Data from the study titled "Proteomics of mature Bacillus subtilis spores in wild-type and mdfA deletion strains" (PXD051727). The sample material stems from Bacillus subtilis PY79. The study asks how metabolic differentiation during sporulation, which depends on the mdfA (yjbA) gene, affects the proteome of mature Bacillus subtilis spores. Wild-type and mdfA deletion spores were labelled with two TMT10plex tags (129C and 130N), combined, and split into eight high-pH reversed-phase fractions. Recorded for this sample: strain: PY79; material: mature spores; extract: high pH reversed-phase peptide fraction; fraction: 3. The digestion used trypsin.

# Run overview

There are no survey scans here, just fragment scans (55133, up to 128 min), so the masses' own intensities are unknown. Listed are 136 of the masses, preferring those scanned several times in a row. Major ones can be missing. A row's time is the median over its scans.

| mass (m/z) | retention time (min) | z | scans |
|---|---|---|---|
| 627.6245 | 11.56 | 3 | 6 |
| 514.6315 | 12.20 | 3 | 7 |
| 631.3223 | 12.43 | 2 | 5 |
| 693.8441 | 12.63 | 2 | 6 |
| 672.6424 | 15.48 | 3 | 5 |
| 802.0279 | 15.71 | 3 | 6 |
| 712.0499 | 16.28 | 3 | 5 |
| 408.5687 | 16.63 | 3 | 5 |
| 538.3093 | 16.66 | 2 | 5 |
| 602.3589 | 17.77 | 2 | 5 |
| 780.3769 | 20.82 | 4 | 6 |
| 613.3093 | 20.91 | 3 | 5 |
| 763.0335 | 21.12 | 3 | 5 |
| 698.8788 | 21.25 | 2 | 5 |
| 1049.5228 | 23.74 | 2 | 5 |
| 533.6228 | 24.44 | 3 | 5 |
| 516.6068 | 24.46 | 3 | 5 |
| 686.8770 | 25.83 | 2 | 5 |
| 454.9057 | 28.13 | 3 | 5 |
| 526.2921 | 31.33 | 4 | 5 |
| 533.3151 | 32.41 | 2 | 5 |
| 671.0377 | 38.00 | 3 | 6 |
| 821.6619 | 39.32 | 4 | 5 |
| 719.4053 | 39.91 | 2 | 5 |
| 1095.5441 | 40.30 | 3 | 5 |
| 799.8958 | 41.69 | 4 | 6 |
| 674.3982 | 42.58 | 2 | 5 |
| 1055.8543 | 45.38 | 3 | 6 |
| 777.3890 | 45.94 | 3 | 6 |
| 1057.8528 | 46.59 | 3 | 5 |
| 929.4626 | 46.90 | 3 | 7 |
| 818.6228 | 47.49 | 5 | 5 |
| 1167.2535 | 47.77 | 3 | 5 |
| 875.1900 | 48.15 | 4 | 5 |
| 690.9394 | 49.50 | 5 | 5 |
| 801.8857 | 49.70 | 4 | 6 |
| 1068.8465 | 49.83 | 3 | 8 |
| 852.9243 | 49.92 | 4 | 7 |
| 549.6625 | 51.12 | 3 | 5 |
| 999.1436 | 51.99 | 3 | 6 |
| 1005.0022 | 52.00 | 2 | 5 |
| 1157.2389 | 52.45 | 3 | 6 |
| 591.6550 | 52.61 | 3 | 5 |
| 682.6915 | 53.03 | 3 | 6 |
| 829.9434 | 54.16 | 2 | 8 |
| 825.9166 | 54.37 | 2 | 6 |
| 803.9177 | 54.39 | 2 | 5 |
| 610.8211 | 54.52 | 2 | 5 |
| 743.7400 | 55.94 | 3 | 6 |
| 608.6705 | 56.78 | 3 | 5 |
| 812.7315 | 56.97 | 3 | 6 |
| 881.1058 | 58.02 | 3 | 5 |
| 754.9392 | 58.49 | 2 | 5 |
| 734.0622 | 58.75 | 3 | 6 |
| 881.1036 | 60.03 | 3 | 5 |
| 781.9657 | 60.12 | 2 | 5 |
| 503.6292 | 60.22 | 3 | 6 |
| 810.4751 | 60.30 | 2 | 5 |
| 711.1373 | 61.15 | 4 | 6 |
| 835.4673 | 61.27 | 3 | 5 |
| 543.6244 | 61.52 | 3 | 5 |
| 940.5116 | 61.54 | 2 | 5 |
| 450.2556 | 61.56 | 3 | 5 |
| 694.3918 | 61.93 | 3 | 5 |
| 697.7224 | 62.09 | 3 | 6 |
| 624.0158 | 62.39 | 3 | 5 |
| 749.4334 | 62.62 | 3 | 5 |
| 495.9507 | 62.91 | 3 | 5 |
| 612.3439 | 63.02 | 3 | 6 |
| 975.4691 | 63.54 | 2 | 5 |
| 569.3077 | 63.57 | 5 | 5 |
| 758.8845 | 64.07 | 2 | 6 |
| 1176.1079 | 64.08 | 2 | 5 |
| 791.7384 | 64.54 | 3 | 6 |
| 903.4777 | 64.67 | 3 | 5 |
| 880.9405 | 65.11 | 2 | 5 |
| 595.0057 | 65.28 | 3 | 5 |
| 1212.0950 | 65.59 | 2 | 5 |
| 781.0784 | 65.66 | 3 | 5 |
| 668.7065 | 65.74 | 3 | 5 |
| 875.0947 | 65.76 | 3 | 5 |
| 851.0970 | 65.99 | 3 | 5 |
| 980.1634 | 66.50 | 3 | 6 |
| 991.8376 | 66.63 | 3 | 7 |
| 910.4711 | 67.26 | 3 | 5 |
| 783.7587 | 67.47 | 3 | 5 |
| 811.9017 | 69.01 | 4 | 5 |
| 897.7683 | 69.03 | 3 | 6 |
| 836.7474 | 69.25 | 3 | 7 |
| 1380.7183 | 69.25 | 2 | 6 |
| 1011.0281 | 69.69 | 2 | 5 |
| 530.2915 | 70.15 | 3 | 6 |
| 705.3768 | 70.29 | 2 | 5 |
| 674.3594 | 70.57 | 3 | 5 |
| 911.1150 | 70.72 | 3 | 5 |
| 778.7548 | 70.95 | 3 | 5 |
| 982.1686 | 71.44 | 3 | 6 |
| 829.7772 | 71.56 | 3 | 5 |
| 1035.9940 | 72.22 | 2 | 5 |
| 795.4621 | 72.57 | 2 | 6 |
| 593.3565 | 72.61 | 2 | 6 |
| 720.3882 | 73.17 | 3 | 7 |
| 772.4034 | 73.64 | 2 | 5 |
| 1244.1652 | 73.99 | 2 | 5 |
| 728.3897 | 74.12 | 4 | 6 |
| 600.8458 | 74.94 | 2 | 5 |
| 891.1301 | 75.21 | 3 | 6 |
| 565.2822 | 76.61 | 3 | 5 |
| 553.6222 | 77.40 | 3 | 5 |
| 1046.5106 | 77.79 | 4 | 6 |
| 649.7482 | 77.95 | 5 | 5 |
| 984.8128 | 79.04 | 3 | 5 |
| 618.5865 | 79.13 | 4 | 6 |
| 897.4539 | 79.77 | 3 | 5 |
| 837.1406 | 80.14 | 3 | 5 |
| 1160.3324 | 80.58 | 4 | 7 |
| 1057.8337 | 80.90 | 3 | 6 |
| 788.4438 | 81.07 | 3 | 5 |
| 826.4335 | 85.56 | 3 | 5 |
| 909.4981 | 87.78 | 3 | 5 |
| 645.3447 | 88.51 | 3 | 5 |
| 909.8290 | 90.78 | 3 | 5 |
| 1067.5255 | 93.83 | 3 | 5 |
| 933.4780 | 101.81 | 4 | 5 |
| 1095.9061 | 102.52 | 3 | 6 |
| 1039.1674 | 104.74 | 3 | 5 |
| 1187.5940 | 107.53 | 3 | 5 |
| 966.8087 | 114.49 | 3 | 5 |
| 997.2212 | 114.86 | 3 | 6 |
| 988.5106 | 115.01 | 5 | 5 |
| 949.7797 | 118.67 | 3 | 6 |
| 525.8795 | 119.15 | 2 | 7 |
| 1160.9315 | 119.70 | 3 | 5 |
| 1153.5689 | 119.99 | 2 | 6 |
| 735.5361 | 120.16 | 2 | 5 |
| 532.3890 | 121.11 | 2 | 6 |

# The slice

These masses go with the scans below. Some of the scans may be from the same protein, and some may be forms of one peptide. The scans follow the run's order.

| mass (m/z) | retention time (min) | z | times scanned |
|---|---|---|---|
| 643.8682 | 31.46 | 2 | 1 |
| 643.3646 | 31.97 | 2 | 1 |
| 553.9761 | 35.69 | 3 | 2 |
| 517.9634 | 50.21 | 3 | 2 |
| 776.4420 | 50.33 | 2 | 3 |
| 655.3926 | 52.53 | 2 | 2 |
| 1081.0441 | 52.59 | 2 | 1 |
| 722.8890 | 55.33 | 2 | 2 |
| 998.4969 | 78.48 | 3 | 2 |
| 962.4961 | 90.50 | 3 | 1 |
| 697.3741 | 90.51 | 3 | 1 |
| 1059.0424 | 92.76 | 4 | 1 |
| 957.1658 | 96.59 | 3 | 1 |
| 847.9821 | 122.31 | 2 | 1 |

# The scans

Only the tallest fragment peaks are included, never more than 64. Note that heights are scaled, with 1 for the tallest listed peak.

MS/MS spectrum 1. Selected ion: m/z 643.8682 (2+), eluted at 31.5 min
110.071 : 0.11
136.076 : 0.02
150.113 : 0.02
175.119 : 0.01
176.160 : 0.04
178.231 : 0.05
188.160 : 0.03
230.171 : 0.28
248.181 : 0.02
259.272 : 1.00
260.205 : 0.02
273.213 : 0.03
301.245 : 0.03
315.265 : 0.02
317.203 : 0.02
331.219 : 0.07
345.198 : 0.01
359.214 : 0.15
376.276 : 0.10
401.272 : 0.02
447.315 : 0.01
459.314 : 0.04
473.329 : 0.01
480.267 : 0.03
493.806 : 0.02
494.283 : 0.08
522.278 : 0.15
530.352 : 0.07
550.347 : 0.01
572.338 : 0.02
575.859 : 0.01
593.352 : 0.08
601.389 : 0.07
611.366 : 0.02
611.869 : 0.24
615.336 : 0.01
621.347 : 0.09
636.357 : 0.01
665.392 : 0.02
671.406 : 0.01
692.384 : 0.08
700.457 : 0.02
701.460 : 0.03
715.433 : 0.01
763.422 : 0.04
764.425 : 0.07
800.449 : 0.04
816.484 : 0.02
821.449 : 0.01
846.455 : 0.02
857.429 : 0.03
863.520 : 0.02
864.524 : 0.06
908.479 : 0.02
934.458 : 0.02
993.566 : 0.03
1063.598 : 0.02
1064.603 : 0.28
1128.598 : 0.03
ID: (tmt)-EYVAAM(ox)K(tmt) at M+1 - firm, 99%
From: PhoH-like protein (phoH, P46343)
What each peak is: imm Y at 136.076, cleaved tag at 230.171, a1+ at 331.219, b1+ at 359.214, y1+ at 376.276, y2-CH4SO+ at 459.314, a2+ at 494.283, b2+ at 522.278, y3-CH4SO+ at 530.352, a3+ at 593.352, y4-CH4SO+ at 601.389, precursor-CH4SO++ at 611.366, precursor-CH4SO++ iso1 at 611.869, b3+ at 621.347, y4+ at 665.392, b4+ at 692.384, y5-CH4SO+ at 700.457, y5-CH4SO+ iso1 at 701.460, b5+ at 763.422, b5+ iso1 at 764.425, b6-CH4SO+ at 846.455, y6-CH4SO+ at 863.520, y6-CH4SO+ iso1 at 864.524

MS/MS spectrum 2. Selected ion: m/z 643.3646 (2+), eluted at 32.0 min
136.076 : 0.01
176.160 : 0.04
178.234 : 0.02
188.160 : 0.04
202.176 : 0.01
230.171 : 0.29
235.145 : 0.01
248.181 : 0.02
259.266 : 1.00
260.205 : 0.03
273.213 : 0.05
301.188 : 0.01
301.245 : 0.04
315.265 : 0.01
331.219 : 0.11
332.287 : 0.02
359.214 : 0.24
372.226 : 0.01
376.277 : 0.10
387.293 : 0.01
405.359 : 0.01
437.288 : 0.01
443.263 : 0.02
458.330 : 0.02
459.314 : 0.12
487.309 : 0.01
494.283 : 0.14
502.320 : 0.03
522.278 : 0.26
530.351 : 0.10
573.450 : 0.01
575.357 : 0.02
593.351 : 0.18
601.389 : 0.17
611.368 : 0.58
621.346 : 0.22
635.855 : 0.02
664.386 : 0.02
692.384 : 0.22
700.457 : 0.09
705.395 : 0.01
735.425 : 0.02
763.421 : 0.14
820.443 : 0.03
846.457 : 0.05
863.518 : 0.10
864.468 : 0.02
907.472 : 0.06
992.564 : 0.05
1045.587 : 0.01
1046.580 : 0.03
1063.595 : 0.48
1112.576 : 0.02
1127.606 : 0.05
ID: (tmt)-EYVAAM(ox)K(tmt) - firm, 99%
From: PhoH-like protein (phoH, P46343)
What each peak is: imm Y at 136.076, cleaved tag at 230.171, a1+ at 331.219, b1+ at 359.214, y1+ at 376.277, y2-CH4SO+ at 459.314, a2+ at 494.283, b2+ at 522.278, y3-CH4SO+ at 530.351, a3+ at 593.351, y4-CH4SO+ at 601.389, precursor-CH4SO++ at 611.368, b3+ at 621.346, a4+ at 664.386, b4+ at 692.384, y5-CH4SO+ at 700.457, a5+ at 735.425, b5+ at 763.421, b6-CH4SO+ at 846.457, y6-CH4SO+ at 863.518

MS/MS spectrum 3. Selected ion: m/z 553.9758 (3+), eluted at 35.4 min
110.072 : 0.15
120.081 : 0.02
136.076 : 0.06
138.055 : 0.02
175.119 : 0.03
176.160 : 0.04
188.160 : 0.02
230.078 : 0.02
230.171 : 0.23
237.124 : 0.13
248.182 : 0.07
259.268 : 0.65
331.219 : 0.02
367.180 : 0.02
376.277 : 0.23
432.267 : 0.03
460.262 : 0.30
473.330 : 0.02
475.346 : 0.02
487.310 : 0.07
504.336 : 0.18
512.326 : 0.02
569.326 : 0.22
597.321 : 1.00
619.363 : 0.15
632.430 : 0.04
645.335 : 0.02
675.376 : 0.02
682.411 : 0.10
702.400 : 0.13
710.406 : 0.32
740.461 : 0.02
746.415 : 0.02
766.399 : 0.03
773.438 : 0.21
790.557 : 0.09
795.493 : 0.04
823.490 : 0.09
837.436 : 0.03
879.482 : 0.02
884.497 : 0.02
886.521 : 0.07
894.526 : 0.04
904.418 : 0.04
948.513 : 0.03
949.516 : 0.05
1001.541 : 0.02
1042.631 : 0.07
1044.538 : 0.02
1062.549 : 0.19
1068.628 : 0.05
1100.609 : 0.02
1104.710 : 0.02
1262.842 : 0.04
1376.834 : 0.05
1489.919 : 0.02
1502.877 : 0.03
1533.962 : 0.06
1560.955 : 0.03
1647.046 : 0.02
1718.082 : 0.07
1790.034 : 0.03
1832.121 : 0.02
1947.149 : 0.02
ID: (tmt)-TEHLLAM(ox)N(deam)QK(tmt) - firm, 99%
From: PhoH-like protein (phoH, P46343)
What each peak is: imm H at 110.072, cleaved tag at 230.171, b1+ at 331.219, y1+ at 376.277, a2+ at 432.267, b2+ at 460.262, y2-NH3+ at 487.310, y2+ at 504.336, a3+ at 569.326, b3+ at 597.321, y3+ at 619.363, a4+ at 682.411, y4-CH4SO+ at 702.400, b4+ at 710.406, y4+ at 766.399, y5-CH4SO+ at 773.438, a5+ at 795.493, b5+ at 823.490, y5+ at 837.436, y6-CH4SO+ at 886.521, b6+ at 894.526

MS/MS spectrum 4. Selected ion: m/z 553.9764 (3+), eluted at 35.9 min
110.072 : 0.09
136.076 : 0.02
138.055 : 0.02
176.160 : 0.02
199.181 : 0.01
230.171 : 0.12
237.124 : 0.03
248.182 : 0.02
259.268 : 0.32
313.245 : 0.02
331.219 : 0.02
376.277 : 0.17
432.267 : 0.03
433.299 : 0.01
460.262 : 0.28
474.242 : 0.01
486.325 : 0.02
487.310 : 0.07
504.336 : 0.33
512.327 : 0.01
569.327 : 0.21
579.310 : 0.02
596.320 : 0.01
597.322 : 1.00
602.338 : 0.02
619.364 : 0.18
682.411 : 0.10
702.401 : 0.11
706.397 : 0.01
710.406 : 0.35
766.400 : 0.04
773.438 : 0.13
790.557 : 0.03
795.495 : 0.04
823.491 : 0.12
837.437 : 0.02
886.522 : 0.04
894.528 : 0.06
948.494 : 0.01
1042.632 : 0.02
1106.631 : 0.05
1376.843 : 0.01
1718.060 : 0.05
The same precursor as scan 3. The peaks in common include that scan's b4+, b5+, b6+, y1+, y2+, y3+, y4+ and y5+.
ID: (tmt)-TEHLLAM(ox)N(deam)QK(tmt) - firm, 99%
From: PhoH-like protein (phoH, P46343)
What each peak is: imm H at 110.072, cleaved tag at 230.171, b1+ at 331.219, y1+ at 376.277, a2+ at 432.267, b2+ at 460.262, y2-H2O+ at 486.325, y2-NH3+ at 487.310, y2+ at 504.336, a3+ at 569.327, b3-H2O+ at 579.310, b3+ at 597.322, y3-NH3+ at 602.338, y3+ at 619.364, a4+ at 682.411, y4-CH4SO+ at 702.401, b4+ at 710.406, y4+ at 766.400, y5-CH4SO+ at 773.438, a5+ at 795.495, b5+ at 823.491, y5+ at 837.437, y6-CH4SO+ at 886.522, b6+ at 894.528

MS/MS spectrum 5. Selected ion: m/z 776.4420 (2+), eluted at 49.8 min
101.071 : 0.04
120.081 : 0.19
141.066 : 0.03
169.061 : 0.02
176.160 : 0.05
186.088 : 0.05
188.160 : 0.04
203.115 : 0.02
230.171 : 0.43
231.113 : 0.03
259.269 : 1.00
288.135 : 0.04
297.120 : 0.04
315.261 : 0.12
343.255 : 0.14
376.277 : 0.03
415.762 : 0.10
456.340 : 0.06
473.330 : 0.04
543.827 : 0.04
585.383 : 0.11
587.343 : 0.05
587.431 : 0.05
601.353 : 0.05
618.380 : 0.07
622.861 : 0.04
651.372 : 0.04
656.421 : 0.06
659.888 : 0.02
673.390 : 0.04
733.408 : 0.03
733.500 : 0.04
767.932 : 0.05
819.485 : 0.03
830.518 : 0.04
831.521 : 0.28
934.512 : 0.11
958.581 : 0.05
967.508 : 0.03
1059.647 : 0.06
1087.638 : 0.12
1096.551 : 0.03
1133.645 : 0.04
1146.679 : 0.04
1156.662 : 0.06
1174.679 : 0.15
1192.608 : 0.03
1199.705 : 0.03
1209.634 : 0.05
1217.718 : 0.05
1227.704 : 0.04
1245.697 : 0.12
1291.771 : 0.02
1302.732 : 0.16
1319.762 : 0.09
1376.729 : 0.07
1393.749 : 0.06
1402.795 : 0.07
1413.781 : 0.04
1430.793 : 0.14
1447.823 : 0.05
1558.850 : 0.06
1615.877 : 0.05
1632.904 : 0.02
ID: (tmt)-IIEAYDK(tmt)QN - firm, 99%
From: PhoH-like protein (phoH, P46343)
What each peak is: imm Q at 101.071, cleaved tag at 230.171, a1+ at 315.261, b1+ at 343.255, b2+ at 456.340, b3+ at 585.383, y3-NH3+ at 601.353, y3+ at 618.380, b4+ at 656.421, y4+ at 733.408, precursor-NH3++ at 767.932, b5+ at 819.485, b6+ at 934.512, y6+ at 967.508, y7+ at 1096.551, y8-NH3+ at 1192.608, y8+ at 1209.634, b7+ at 1291.771, b8-NH3+ at 1402.795

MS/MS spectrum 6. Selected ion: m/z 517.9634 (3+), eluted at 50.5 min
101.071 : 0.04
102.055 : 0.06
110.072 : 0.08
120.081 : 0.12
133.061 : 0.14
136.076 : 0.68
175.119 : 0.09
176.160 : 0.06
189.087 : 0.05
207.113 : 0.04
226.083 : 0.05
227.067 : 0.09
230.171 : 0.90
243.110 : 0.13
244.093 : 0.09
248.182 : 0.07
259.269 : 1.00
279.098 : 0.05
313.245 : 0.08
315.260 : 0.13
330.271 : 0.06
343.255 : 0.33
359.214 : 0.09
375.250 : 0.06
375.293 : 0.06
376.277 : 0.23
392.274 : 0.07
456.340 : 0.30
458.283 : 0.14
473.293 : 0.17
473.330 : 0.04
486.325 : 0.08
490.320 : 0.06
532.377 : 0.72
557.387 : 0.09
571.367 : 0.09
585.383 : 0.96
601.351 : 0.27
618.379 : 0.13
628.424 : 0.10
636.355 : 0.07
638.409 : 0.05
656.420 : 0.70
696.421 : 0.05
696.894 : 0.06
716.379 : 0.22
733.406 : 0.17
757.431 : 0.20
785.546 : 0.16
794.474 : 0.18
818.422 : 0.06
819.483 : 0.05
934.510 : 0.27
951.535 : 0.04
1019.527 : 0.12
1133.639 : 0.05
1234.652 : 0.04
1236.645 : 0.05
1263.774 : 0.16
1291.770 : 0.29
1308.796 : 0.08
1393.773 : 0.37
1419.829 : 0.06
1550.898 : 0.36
The same neutral mass as scan 5, in a different charge state. The peaks in common include scan 5's b2+, b3+, b4+, b5+, b6+, b7+, y3+ and y4+.
ID: (tmt)-IIEAYDK(tmt)QN - firm, 99%
From: PhoH-like protein (phoH, P46343)
What each peak is: imm Q at 101.071, imm E at 102.055, y1+ at 133.061, imm Y at 136.076, cleaved tag at 230.171, y2-H2O+ at 243.110, y2-NH3+ at 244.093, internal YD at 279.098, a1+ at 315.260, b1+ at 343.255, b2+ at 456.340, internal DK(tmt) at 473.293, internal K(tmt)Q at 486.325, a3+ at 557.387, b3+ at 585.383, y3-NH3+ at 601.351, y3+ at 618.379, a4+ at 628.424, internal YDK(tmt) at 636.355, b4-H2O+ at 638.409, b4+ at 656.420, y4-NH3+ at 716.379, y4+ at 733.406, b5+ at 819.483, b6+ at 934.510, a7+ at 1263.774, b7+ at 1291.770, b8+ at 1419.829
Likely also present: (tmt)-EVIADFDK(tmt)R (3+, m/z 517.64): y1+ at 175.119, b2+ at 458.283, y2+ at 532.377, b3+ at 571.367, b5+ at 757.431, y4+ at 794.474, b7+ at 1019.527

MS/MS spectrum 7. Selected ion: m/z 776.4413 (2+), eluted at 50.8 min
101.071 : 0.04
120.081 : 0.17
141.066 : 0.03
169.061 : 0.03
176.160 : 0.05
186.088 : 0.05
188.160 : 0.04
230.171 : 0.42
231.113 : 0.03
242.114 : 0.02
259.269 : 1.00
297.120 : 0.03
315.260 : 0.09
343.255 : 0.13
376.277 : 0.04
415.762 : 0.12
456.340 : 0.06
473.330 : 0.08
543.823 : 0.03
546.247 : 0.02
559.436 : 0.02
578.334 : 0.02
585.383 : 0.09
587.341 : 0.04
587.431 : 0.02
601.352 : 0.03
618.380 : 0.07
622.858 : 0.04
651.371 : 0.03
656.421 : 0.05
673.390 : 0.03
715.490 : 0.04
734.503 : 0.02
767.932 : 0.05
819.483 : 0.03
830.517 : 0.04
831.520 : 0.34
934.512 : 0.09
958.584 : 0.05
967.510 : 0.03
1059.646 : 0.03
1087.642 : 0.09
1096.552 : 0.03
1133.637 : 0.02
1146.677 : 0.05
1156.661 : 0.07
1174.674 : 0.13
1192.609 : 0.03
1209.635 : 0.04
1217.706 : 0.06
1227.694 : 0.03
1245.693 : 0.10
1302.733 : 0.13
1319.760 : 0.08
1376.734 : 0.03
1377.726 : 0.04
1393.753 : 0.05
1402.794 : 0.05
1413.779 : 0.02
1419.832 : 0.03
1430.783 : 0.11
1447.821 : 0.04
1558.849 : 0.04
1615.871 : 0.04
Same neutral mass as scan 6, in a different charge state and at about the same time. The peaks in common include scan 6's b1+, b2+, b3+, b4+, b5+, b6+, b8+ and y3+.
ID: (tmt)-IIEAYDK(tmt)QN - firm, 99%
From: PhoH-like protein (phoH, P46343)
What each peak is: imm Q at 101.071, cleaved tag at 230.171, a1+ at 315.260, b1+ at 343.255, b2+ at 456.340, b3+ at 585.383, y3-NH3+ at 601.352, y3+ at 618.380, b4+ at 656.421, precursor-NH3++ at 767.932, b5+ at 819.483, b6+ at 934.512, y6+ at 967.510, y7+ at 1096.552, y8-NH3+ at 1192.609, y8+ at 1209.635, b8-NH3+ at 1402.794, b8+ at 1419.832

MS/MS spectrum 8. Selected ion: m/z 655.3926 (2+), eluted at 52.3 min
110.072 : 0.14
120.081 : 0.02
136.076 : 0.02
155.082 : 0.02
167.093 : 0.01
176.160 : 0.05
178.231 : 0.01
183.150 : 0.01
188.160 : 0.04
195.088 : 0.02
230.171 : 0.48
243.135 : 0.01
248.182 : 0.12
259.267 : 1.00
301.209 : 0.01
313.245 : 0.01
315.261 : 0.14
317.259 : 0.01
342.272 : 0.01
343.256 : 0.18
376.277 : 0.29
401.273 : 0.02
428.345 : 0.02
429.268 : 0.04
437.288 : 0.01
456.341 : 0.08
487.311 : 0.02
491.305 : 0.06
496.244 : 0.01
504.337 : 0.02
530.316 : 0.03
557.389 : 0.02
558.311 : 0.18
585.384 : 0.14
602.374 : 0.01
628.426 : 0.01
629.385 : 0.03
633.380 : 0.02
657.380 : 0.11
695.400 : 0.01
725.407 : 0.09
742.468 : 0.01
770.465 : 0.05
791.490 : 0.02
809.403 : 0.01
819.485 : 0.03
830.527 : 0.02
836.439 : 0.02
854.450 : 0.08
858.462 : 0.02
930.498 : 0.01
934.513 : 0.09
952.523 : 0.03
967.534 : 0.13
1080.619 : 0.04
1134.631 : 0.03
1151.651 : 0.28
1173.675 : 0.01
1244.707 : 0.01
Against scan 7, this peptide measures about 242.10 Da lighter. Recurring here: that scan's b1+, b2+, b3+, b5+ and b6+. Shifted by that mass: that scan's y3+ to 376.277 (y1+ here), y6+ to 725.407 (y4+ here), y7+ to 854.450 (y5+ here), y8+ to 967.534 (y6+ here).
ID: (tmt)-IIEAYDK(tmt) - firm, 99%
From: PhoH-like protein (phoH, P46343)
What each peak is: imm Y at 136.076, cleaved tag at 230.171, a1+ at 315.261, b1+ at 343.256, y1+ at 376.277, a2+ at 428.345, b2+ at 456.341, y2+ at 491.305, a3+ at 557.389, b3+ at 585.384, y4+ at 725.407, a5+ at 791.490, b5+ at 819.485, y5-H2O+ at 836.439, y5+ at 854.450, b6+ at 934.513, y6+ at 967.534

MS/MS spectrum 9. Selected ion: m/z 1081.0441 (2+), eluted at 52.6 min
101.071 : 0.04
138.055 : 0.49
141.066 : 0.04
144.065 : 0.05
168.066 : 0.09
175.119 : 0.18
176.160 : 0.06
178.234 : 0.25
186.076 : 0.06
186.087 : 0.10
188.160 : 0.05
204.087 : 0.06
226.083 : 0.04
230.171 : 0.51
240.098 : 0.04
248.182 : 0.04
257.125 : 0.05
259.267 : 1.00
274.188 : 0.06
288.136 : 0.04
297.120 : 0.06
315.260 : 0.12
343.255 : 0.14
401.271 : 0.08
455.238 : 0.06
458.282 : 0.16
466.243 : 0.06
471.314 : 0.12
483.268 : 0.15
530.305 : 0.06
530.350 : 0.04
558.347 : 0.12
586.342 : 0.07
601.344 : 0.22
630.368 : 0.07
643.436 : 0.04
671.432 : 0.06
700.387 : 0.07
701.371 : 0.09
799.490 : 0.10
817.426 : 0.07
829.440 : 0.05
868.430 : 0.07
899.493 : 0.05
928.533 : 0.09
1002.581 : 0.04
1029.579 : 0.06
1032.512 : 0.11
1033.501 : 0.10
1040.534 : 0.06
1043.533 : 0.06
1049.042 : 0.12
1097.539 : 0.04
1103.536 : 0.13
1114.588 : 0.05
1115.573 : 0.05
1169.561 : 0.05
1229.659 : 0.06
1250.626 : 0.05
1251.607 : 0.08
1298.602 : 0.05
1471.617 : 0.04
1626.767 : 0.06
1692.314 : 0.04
ID: (tmt)-LQSLQETAEAANEPM(ox)QR - firm, 99%
From: Uncharacterized protein YkuJ (ykuJ, O34588)
What each peak is: imm Q at 101.071, y1+ at 175.119, cleaved tag at 230.171, a1+ at 315.260, b1+ at 343.255, b2+ at 471.314, y4-CH4SO+ at 483.268, a3+ at 530.350, b3+ at 558.347, a4+ at 643.436, b4+ at 671.432, b5+ at 799.490, y8-CH4SO+ at 868.430, b6+ at 928.533, b7+ at 1029.579, precursor-CH4SO++ at 1049.042, y11-CH4SO+ at 1169.561, b9+ at 1229.659, y12-CH4SO+ at 1298.602, y15-CH4SO+ at 1626.767

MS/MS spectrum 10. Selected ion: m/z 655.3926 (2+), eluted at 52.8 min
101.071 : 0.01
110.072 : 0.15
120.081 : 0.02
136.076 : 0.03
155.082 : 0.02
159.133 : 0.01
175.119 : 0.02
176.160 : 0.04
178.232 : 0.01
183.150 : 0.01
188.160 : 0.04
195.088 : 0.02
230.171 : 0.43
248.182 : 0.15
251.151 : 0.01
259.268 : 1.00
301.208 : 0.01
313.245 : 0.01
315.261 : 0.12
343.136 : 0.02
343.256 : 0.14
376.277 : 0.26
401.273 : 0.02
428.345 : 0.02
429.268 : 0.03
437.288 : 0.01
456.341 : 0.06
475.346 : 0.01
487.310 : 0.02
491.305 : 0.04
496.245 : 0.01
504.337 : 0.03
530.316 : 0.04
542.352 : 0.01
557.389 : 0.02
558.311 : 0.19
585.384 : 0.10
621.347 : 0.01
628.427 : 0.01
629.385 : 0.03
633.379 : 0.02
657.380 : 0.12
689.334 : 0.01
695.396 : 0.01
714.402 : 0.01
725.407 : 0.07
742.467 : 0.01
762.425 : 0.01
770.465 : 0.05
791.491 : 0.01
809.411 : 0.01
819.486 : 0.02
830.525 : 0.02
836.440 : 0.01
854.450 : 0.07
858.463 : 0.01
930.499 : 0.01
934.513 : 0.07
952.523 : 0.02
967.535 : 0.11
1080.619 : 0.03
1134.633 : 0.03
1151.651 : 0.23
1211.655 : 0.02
Same precursor as scan 8. Recurring here: that scan's b3+, b5+, b6+, y1+, y2+, y4+, y5+ and y6+.
ID: (tmt)-IIEAYDK(tmt) - firm, 98%
From: PhoH-like protein (phoH, P46343)
What each peak is: imm Y at 136.076, cleaved tag at 230.171, a1+ at 315.261, b1+ at 343.256, y1+ at 376.277, a2+ at 428.345, b2+ at 456.341, y2+ at 491.305, a3+ at 557.389, b3+ at 585.384, y4+ at 725.407, a5+ at 791.491, b5+ at 819.486, y5-H2O+ at 836.440, y5+ at 854.450, b6+ at 934.513, y6+ at 967.535

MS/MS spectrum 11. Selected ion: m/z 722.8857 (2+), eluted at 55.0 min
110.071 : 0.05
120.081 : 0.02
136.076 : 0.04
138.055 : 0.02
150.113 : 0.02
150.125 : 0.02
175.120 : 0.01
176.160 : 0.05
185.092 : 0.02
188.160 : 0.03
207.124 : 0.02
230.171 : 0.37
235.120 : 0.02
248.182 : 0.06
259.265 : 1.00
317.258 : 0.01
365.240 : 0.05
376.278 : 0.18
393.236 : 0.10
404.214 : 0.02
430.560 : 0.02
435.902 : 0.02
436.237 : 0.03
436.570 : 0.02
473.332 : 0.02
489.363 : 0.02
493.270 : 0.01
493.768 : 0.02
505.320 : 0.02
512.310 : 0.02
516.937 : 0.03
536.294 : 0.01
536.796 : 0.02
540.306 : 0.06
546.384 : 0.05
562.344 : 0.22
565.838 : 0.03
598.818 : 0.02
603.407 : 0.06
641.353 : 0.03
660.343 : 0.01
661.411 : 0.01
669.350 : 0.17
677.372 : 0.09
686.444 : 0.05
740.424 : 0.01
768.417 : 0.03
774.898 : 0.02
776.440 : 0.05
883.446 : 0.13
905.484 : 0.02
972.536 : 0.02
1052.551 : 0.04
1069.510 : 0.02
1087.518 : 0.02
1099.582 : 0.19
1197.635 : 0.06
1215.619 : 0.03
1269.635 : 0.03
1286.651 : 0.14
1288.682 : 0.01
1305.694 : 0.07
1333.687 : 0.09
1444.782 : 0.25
ID: (tmt)-YFEVN(deam)GEK(tmt) - firm, 99%
From: Uncharacterized protein YkuJ (ykuJ, O34588)
What each peak is: imm F at 120.081, imm Y at 136.076, cleaved tag at 230.171, a1+ at 365.240, y1+ at 376.278, b1+ at 393.236, y2+ at 505.320, a2+ at 512.310, b2+ at 540.306, y3+ at 562.344, a3+ at 641.353, y4-NH3+ at 660.343, b3+ at 669.350, y4+ at 677.372, a4+ at 740.424, b4+ at 768.417, y5+ at 776.440, b5+ at 883.446, y6+ at 905.484, y7+ at 1052.551, b7+ at 1069.510, precursor+ at 1444.782

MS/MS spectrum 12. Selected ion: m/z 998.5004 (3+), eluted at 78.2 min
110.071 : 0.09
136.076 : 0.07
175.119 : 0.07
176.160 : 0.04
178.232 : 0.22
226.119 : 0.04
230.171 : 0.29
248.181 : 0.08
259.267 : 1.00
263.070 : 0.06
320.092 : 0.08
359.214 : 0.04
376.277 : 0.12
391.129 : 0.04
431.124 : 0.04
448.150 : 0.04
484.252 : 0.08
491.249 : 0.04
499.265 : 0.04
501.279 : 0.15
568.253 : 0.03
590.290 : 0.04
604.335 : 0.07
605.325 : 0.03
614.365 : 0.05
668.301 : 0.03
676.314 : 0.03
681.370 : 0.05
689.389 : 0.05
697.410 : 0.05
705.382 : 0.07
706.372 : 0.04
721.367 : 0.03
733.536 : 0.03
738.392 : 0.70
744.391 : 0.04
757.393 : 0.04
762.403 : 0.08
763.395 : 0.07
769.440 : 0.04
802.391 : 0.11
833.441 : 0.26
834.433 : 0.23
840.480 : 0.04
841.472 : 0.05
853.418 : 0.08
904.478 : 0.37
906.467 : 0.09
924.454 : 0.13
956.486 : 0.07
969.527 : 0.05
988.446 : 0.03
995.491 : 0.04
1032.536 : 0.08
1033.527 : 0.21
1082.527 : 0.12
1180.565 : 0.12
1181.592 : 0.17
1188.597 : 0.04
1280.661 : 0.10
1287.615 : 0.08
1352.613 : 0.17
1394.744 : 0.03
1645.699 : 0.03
ID: not identified

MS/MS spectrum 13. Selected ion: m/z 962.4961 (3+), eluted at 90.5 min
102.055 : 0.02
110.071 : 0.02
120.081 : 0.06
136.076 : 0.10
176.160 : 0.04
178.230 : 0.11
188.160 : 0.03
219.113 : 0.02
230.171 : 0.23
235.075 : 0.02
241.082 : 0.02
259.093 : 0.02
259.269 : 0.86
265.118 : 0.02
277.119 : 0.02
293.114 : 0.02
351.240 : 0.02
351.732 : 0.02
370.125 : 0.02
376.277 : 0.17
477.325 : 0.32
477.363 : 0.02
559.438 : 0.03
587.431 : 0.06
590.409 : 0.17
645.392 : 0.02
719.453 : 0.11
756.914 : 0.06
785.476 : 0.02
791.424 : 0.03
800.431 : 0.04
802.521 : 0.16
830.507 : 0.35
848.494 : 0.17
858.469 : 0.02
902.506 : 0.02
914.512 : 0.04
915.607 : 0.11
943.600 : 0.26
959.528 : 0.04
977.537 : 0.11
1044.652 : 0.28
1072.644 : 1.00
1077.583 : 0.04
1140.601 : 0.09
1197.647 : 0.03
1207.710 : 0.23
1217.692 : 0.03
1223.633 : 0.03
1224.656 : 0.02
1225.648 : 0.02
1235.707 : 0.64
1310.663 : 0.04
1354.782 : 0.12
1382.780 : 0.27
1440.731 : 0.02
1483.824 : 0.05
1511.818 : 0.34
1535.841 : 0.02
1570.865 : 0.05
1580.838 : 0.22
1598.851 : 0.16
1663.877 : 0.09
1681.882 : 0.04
ID: (tmt)-K(tmt)NELEYFESM(ox)YEEEITK(tmt) - firm, 99%
From: PhoH-like protein (phoH, P46343)
What each peak is: imm E at 102.055, imm F at 120.081, imm Y at 136.076, cleaved tag at 230.171, internal SM(ox) at 235.075, internal EE-H2O at 241.082, internal EE at 259.093, internal EY-CO at 265.118, internal FE at 277.119, internal EY at 293.114, b2++ at 351.240, y1+ at 376.277, y2+ at 477.325, a1+ at 559.438, b1+ at 587.431, y3+ at 590.409, y4+ at 719.453, a3+ at 802.521, y5+ at 848.494, a4+ at 915.607, b4+ at 943.600, y6-H2O+ at 959.528, y6+ at 977.537, a5+ at 1044.652, b5+ at 1072.644, y7+ at 1140.601, a6+ at 1207.710, b6-H2O+ at 1217.692, y8-CH4SO+ at 1223.633, b6+ at 1235.707, y9-CH4SO+ at 1310.663, a7+ at 1354.782, b7+ at 1382.780, a8+ at 1483.824, b8+ at 1511.818, a9+ at 1570.865, b9-H2O+ at 1580.838, b9+ at 1598.851, b10-CH4SO+ at 1681.882

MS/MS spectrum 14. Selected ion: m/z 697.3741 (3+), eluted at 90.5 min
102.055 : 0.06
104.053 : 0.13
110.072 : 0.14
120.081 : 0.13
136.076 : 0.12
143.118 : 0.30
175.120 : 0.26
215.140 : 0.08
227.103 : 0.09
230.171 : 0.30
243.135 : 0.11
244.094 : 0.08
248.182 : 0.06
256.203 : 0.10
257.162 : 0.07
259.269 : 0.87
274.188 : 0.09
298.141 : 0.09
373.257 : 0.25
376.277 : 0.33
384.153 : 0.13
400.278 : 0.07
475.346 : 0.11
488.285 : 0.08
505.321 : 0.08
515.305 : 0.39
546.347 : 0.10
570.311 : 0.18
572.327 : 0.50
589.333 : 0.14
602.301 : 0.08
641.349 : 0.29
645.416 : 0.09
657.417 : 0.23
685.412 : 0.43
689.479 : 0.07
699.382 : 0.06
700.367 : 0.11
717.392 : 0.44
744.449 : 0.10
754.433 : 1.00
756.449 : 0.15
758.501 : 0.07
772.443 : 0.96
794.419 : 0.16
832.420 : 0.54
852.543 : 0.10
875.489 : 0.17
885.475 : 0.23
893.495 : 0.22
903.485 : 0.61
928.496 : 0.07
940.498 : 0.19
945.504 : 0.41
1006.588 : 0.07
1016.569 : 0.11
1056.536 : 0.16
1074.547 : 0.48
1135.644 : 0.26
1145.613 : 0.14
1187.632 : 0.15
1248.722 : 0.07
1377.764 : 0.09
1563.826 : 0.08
ID: (tmt)-GIDGISMIELDQTDVVR - firm, 99%
From: PhoH-like protein (phoH, P46343)
What each peak is: imm E at 102.055, imm M at 104.053, y1+ at 175.120, internal IE-CO at 215.140, cleaved tag at 230.171, internal IE at 243.135, internal DQ at 244.094, y2-NH3+ at 257.162, y2+ at 274.188, y3+ at 373.257, b2+ at 400.278, y4+ at 488.285, b3+ at 515.305, b4+ at 572.327, y5+ at 589.333, a5+ at 657.417, b5+ at 685.412, y6-H2O+ at 699.382, y6-NH3+ at 700.367, y6+ at 717.392, a6+ at 744.449, b6-H2O+ at 754.433, b6+ at 772.443, y7+ at 832.420, a7+ at 875.489, b7-H2O+ at 885.475, b7+ at 903.485, y8+ at 945.504, b8+ at 1016.569, y9-H2O+ at 1056.536, y9+ at 1074.547, b9+ at 1145.613, y10+ at 1187.632

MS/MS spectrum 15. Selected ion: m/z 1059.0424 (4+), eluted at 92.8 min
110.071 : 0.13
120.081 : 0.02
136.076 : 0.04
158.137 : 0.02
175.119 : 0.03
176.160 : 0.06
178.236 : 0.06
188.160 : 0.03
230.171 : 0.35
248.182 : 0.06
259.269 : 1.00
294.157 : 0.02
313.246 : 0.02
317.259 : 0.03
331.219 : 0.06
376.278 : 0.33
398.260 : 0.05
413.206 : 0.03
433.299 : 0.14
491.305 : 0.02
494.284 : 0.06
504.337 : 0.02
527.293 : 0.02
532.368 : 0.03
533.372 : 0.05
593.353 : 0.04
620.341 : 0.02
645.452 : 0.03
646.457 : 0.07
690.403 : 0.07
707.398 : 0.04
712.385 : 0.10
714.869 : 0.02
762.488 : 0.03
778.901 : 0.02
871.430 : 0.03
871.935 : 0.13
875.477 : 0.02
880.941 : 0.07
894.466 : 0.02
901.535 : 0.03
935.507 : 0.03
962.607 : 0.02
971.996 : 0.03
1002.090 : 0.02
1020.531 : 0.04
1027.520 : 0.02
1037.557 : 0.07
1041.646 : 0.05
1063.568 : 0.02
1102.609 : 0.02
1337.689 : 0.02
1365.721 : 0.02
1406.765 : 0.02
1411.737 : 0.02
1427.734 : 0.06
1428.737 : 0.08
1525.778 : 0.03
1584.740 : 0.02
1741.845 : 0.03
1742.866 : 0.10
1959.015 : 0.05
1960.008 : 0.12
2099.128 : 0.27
ID: no reliable match

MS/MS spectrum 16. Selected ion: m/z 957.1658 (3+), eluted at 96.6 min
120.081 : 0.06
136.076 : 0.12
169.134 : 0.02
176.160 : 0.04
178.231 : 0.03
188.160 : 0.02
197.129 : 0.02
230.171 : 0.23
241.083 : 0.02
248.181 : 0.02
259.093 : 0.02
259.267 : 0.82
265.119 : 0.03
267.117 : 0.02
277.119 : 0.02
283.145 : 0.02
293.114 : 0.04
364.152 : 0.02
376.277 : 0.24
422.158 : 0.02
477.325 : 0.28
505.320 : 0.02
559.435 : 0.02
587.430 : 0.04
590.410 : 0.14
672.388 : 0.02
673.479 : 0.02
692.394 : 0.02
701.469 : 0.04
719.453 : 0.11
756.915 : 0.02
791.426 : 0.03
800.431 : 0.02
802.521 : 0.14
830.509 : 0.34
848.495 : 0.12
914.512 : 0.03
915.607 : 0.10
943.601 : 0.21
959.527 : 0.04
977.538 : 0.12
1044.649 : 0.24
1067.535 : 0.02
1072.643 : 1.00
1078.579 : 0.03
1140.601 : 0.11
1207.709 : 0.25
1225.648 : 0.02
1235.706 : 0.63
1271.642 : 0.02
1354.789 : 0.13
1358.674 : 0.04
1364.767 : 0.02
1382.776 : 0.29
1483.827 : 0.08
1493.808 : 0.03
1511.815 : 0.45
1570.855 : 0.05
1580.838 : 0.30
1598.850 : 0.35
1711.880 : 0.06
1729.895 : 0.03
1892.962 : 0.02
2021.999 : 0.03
Compared with scan 13, the neutral mass is about 15.99 Da lighter. The peaks in common include scan 13's b9+, y1+, y2+, y3+, y4+, y5+, y6+ and y7+.
ID: (tmt)-K(tmt)NELEYFESMYEEEITK(tmt) - firm, 99%
From: PhoH-like protein (phoH, P46343)
What each peak is: imm F at 120.081, imm Y at 136.076, cleaved tag at 230.171, internal EE-H2O at 241.083, internal EE at 259.093, internal EY-CO at 265.119, internal FE at 277.119, internal EY at 293.114, internal FES at 364.152, y1+ at 376.277, internal YEE at 422.158, y2+ at 477.325, a1+ at 559.435, b1+ at 587.430, y3+ at 590.410, a2+ at 673.479, b2+ at 701.469, y4+ at 719.453, a3+ at 802.521, b3+ at 830.509, y5+ at 848.495, a4+ at 915.607, b4+ at 943.601, y6-H2O+ at 959.527, y6+ at 977.538, a5+ at 1044.649, b5+ at 1072.643, y7+ at 1140.601, a6+ at 1207.709, b6+ at 1235.706, y8+ at 1271.642, a7+ at 1354.789, y9+ at 1358.674, b7-H2O+ at 1364.767, b7+ at 1382.776, a8+ at 1483.827, b8-H2O+ at 1493.808, b8+ at 1511.815, a9+ at 1570.855, b9-H2O+ at 1580.838, b9+ at 1598.850, b10-H2O+ at 1711.880, b10+ at 1729.895, b11+ at 1892.962, b12+ at 2021.999

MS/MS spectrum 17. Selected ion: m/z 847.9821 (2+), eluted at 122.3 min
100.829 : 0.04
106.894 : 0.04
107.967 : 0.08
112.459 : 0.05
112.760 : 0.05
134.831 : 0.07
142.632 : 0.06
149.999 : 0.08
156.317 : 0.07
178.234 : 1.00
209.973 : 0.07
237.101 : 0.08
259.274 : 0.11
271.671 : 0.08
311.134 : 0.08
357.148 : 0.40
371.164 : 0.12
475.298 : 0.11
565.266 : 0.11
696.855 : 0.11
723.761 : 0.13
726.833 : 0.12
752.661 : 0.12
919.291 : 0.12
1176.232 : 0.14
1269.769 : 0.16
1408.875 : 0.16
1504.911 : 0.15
ID: no peptide assigned

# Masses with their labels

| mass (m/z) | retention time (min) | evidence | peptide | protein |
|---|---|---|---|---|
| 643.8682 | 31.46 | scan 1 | (tmt)-EYVAAM(ox)K(tmt) at M+1 | phoH |
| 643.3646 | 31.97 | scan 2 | (tmt)-EYVAAM(ox)K(tmt) | phoH |
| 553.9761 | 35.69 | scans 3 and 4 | (tmt)-TEHLLAM(ox)N(deam)QK(tmt) | phoH |
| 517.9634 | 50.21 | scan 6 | (tmt)-IIEAYDK(tmt)QN | phoH |
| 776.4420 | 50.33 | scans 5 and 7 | (tmt)-IIEAYDK(tmt)QN | phoH |
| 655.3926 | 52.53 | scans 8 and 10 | (tmt)-IIEAYDK(tmt) | phoH |
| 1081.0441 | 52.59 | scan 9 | (tmt)-LQSLQETAEAANEPM(ox)QR | ykuJ |
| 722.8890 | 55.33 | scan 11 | (tmt)-YFEVN(deam)GEK(tmt) | ykuJ |
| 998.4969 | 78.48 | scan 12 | no label | - |
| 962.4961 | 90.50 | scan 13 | (tmt)-K(tmt)NELEYFESM(ox)YEEEITK(tmt) | phoH |
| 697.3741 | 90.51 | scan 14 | (tmt)-GIDGISMIELDQTDVVR | phoH |
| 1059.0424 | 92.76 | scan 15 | no label | - |
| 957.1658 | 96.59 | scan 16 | (tmt)-K(tmt)NELEYFESMYEEEITK(tmt) | phoH |
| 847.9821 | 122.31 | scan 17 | no label | - |

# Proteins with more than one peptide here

- Scans 1, 2, 3, 4, 5, 6, 7, 8, 10, 13, 14 and 16: 6 peptides of PhoH-like protein (phoH, P46343). These scans cover residues 2-11, 90-106, 122-128, 288-304 and 311-319 of its 319 residues.
- Scans 9 and 11: 2 peptides of Uncharacterized protein YkuJ (ykuJ, O34588). These scans cover residues 11-35 of its 79 residues.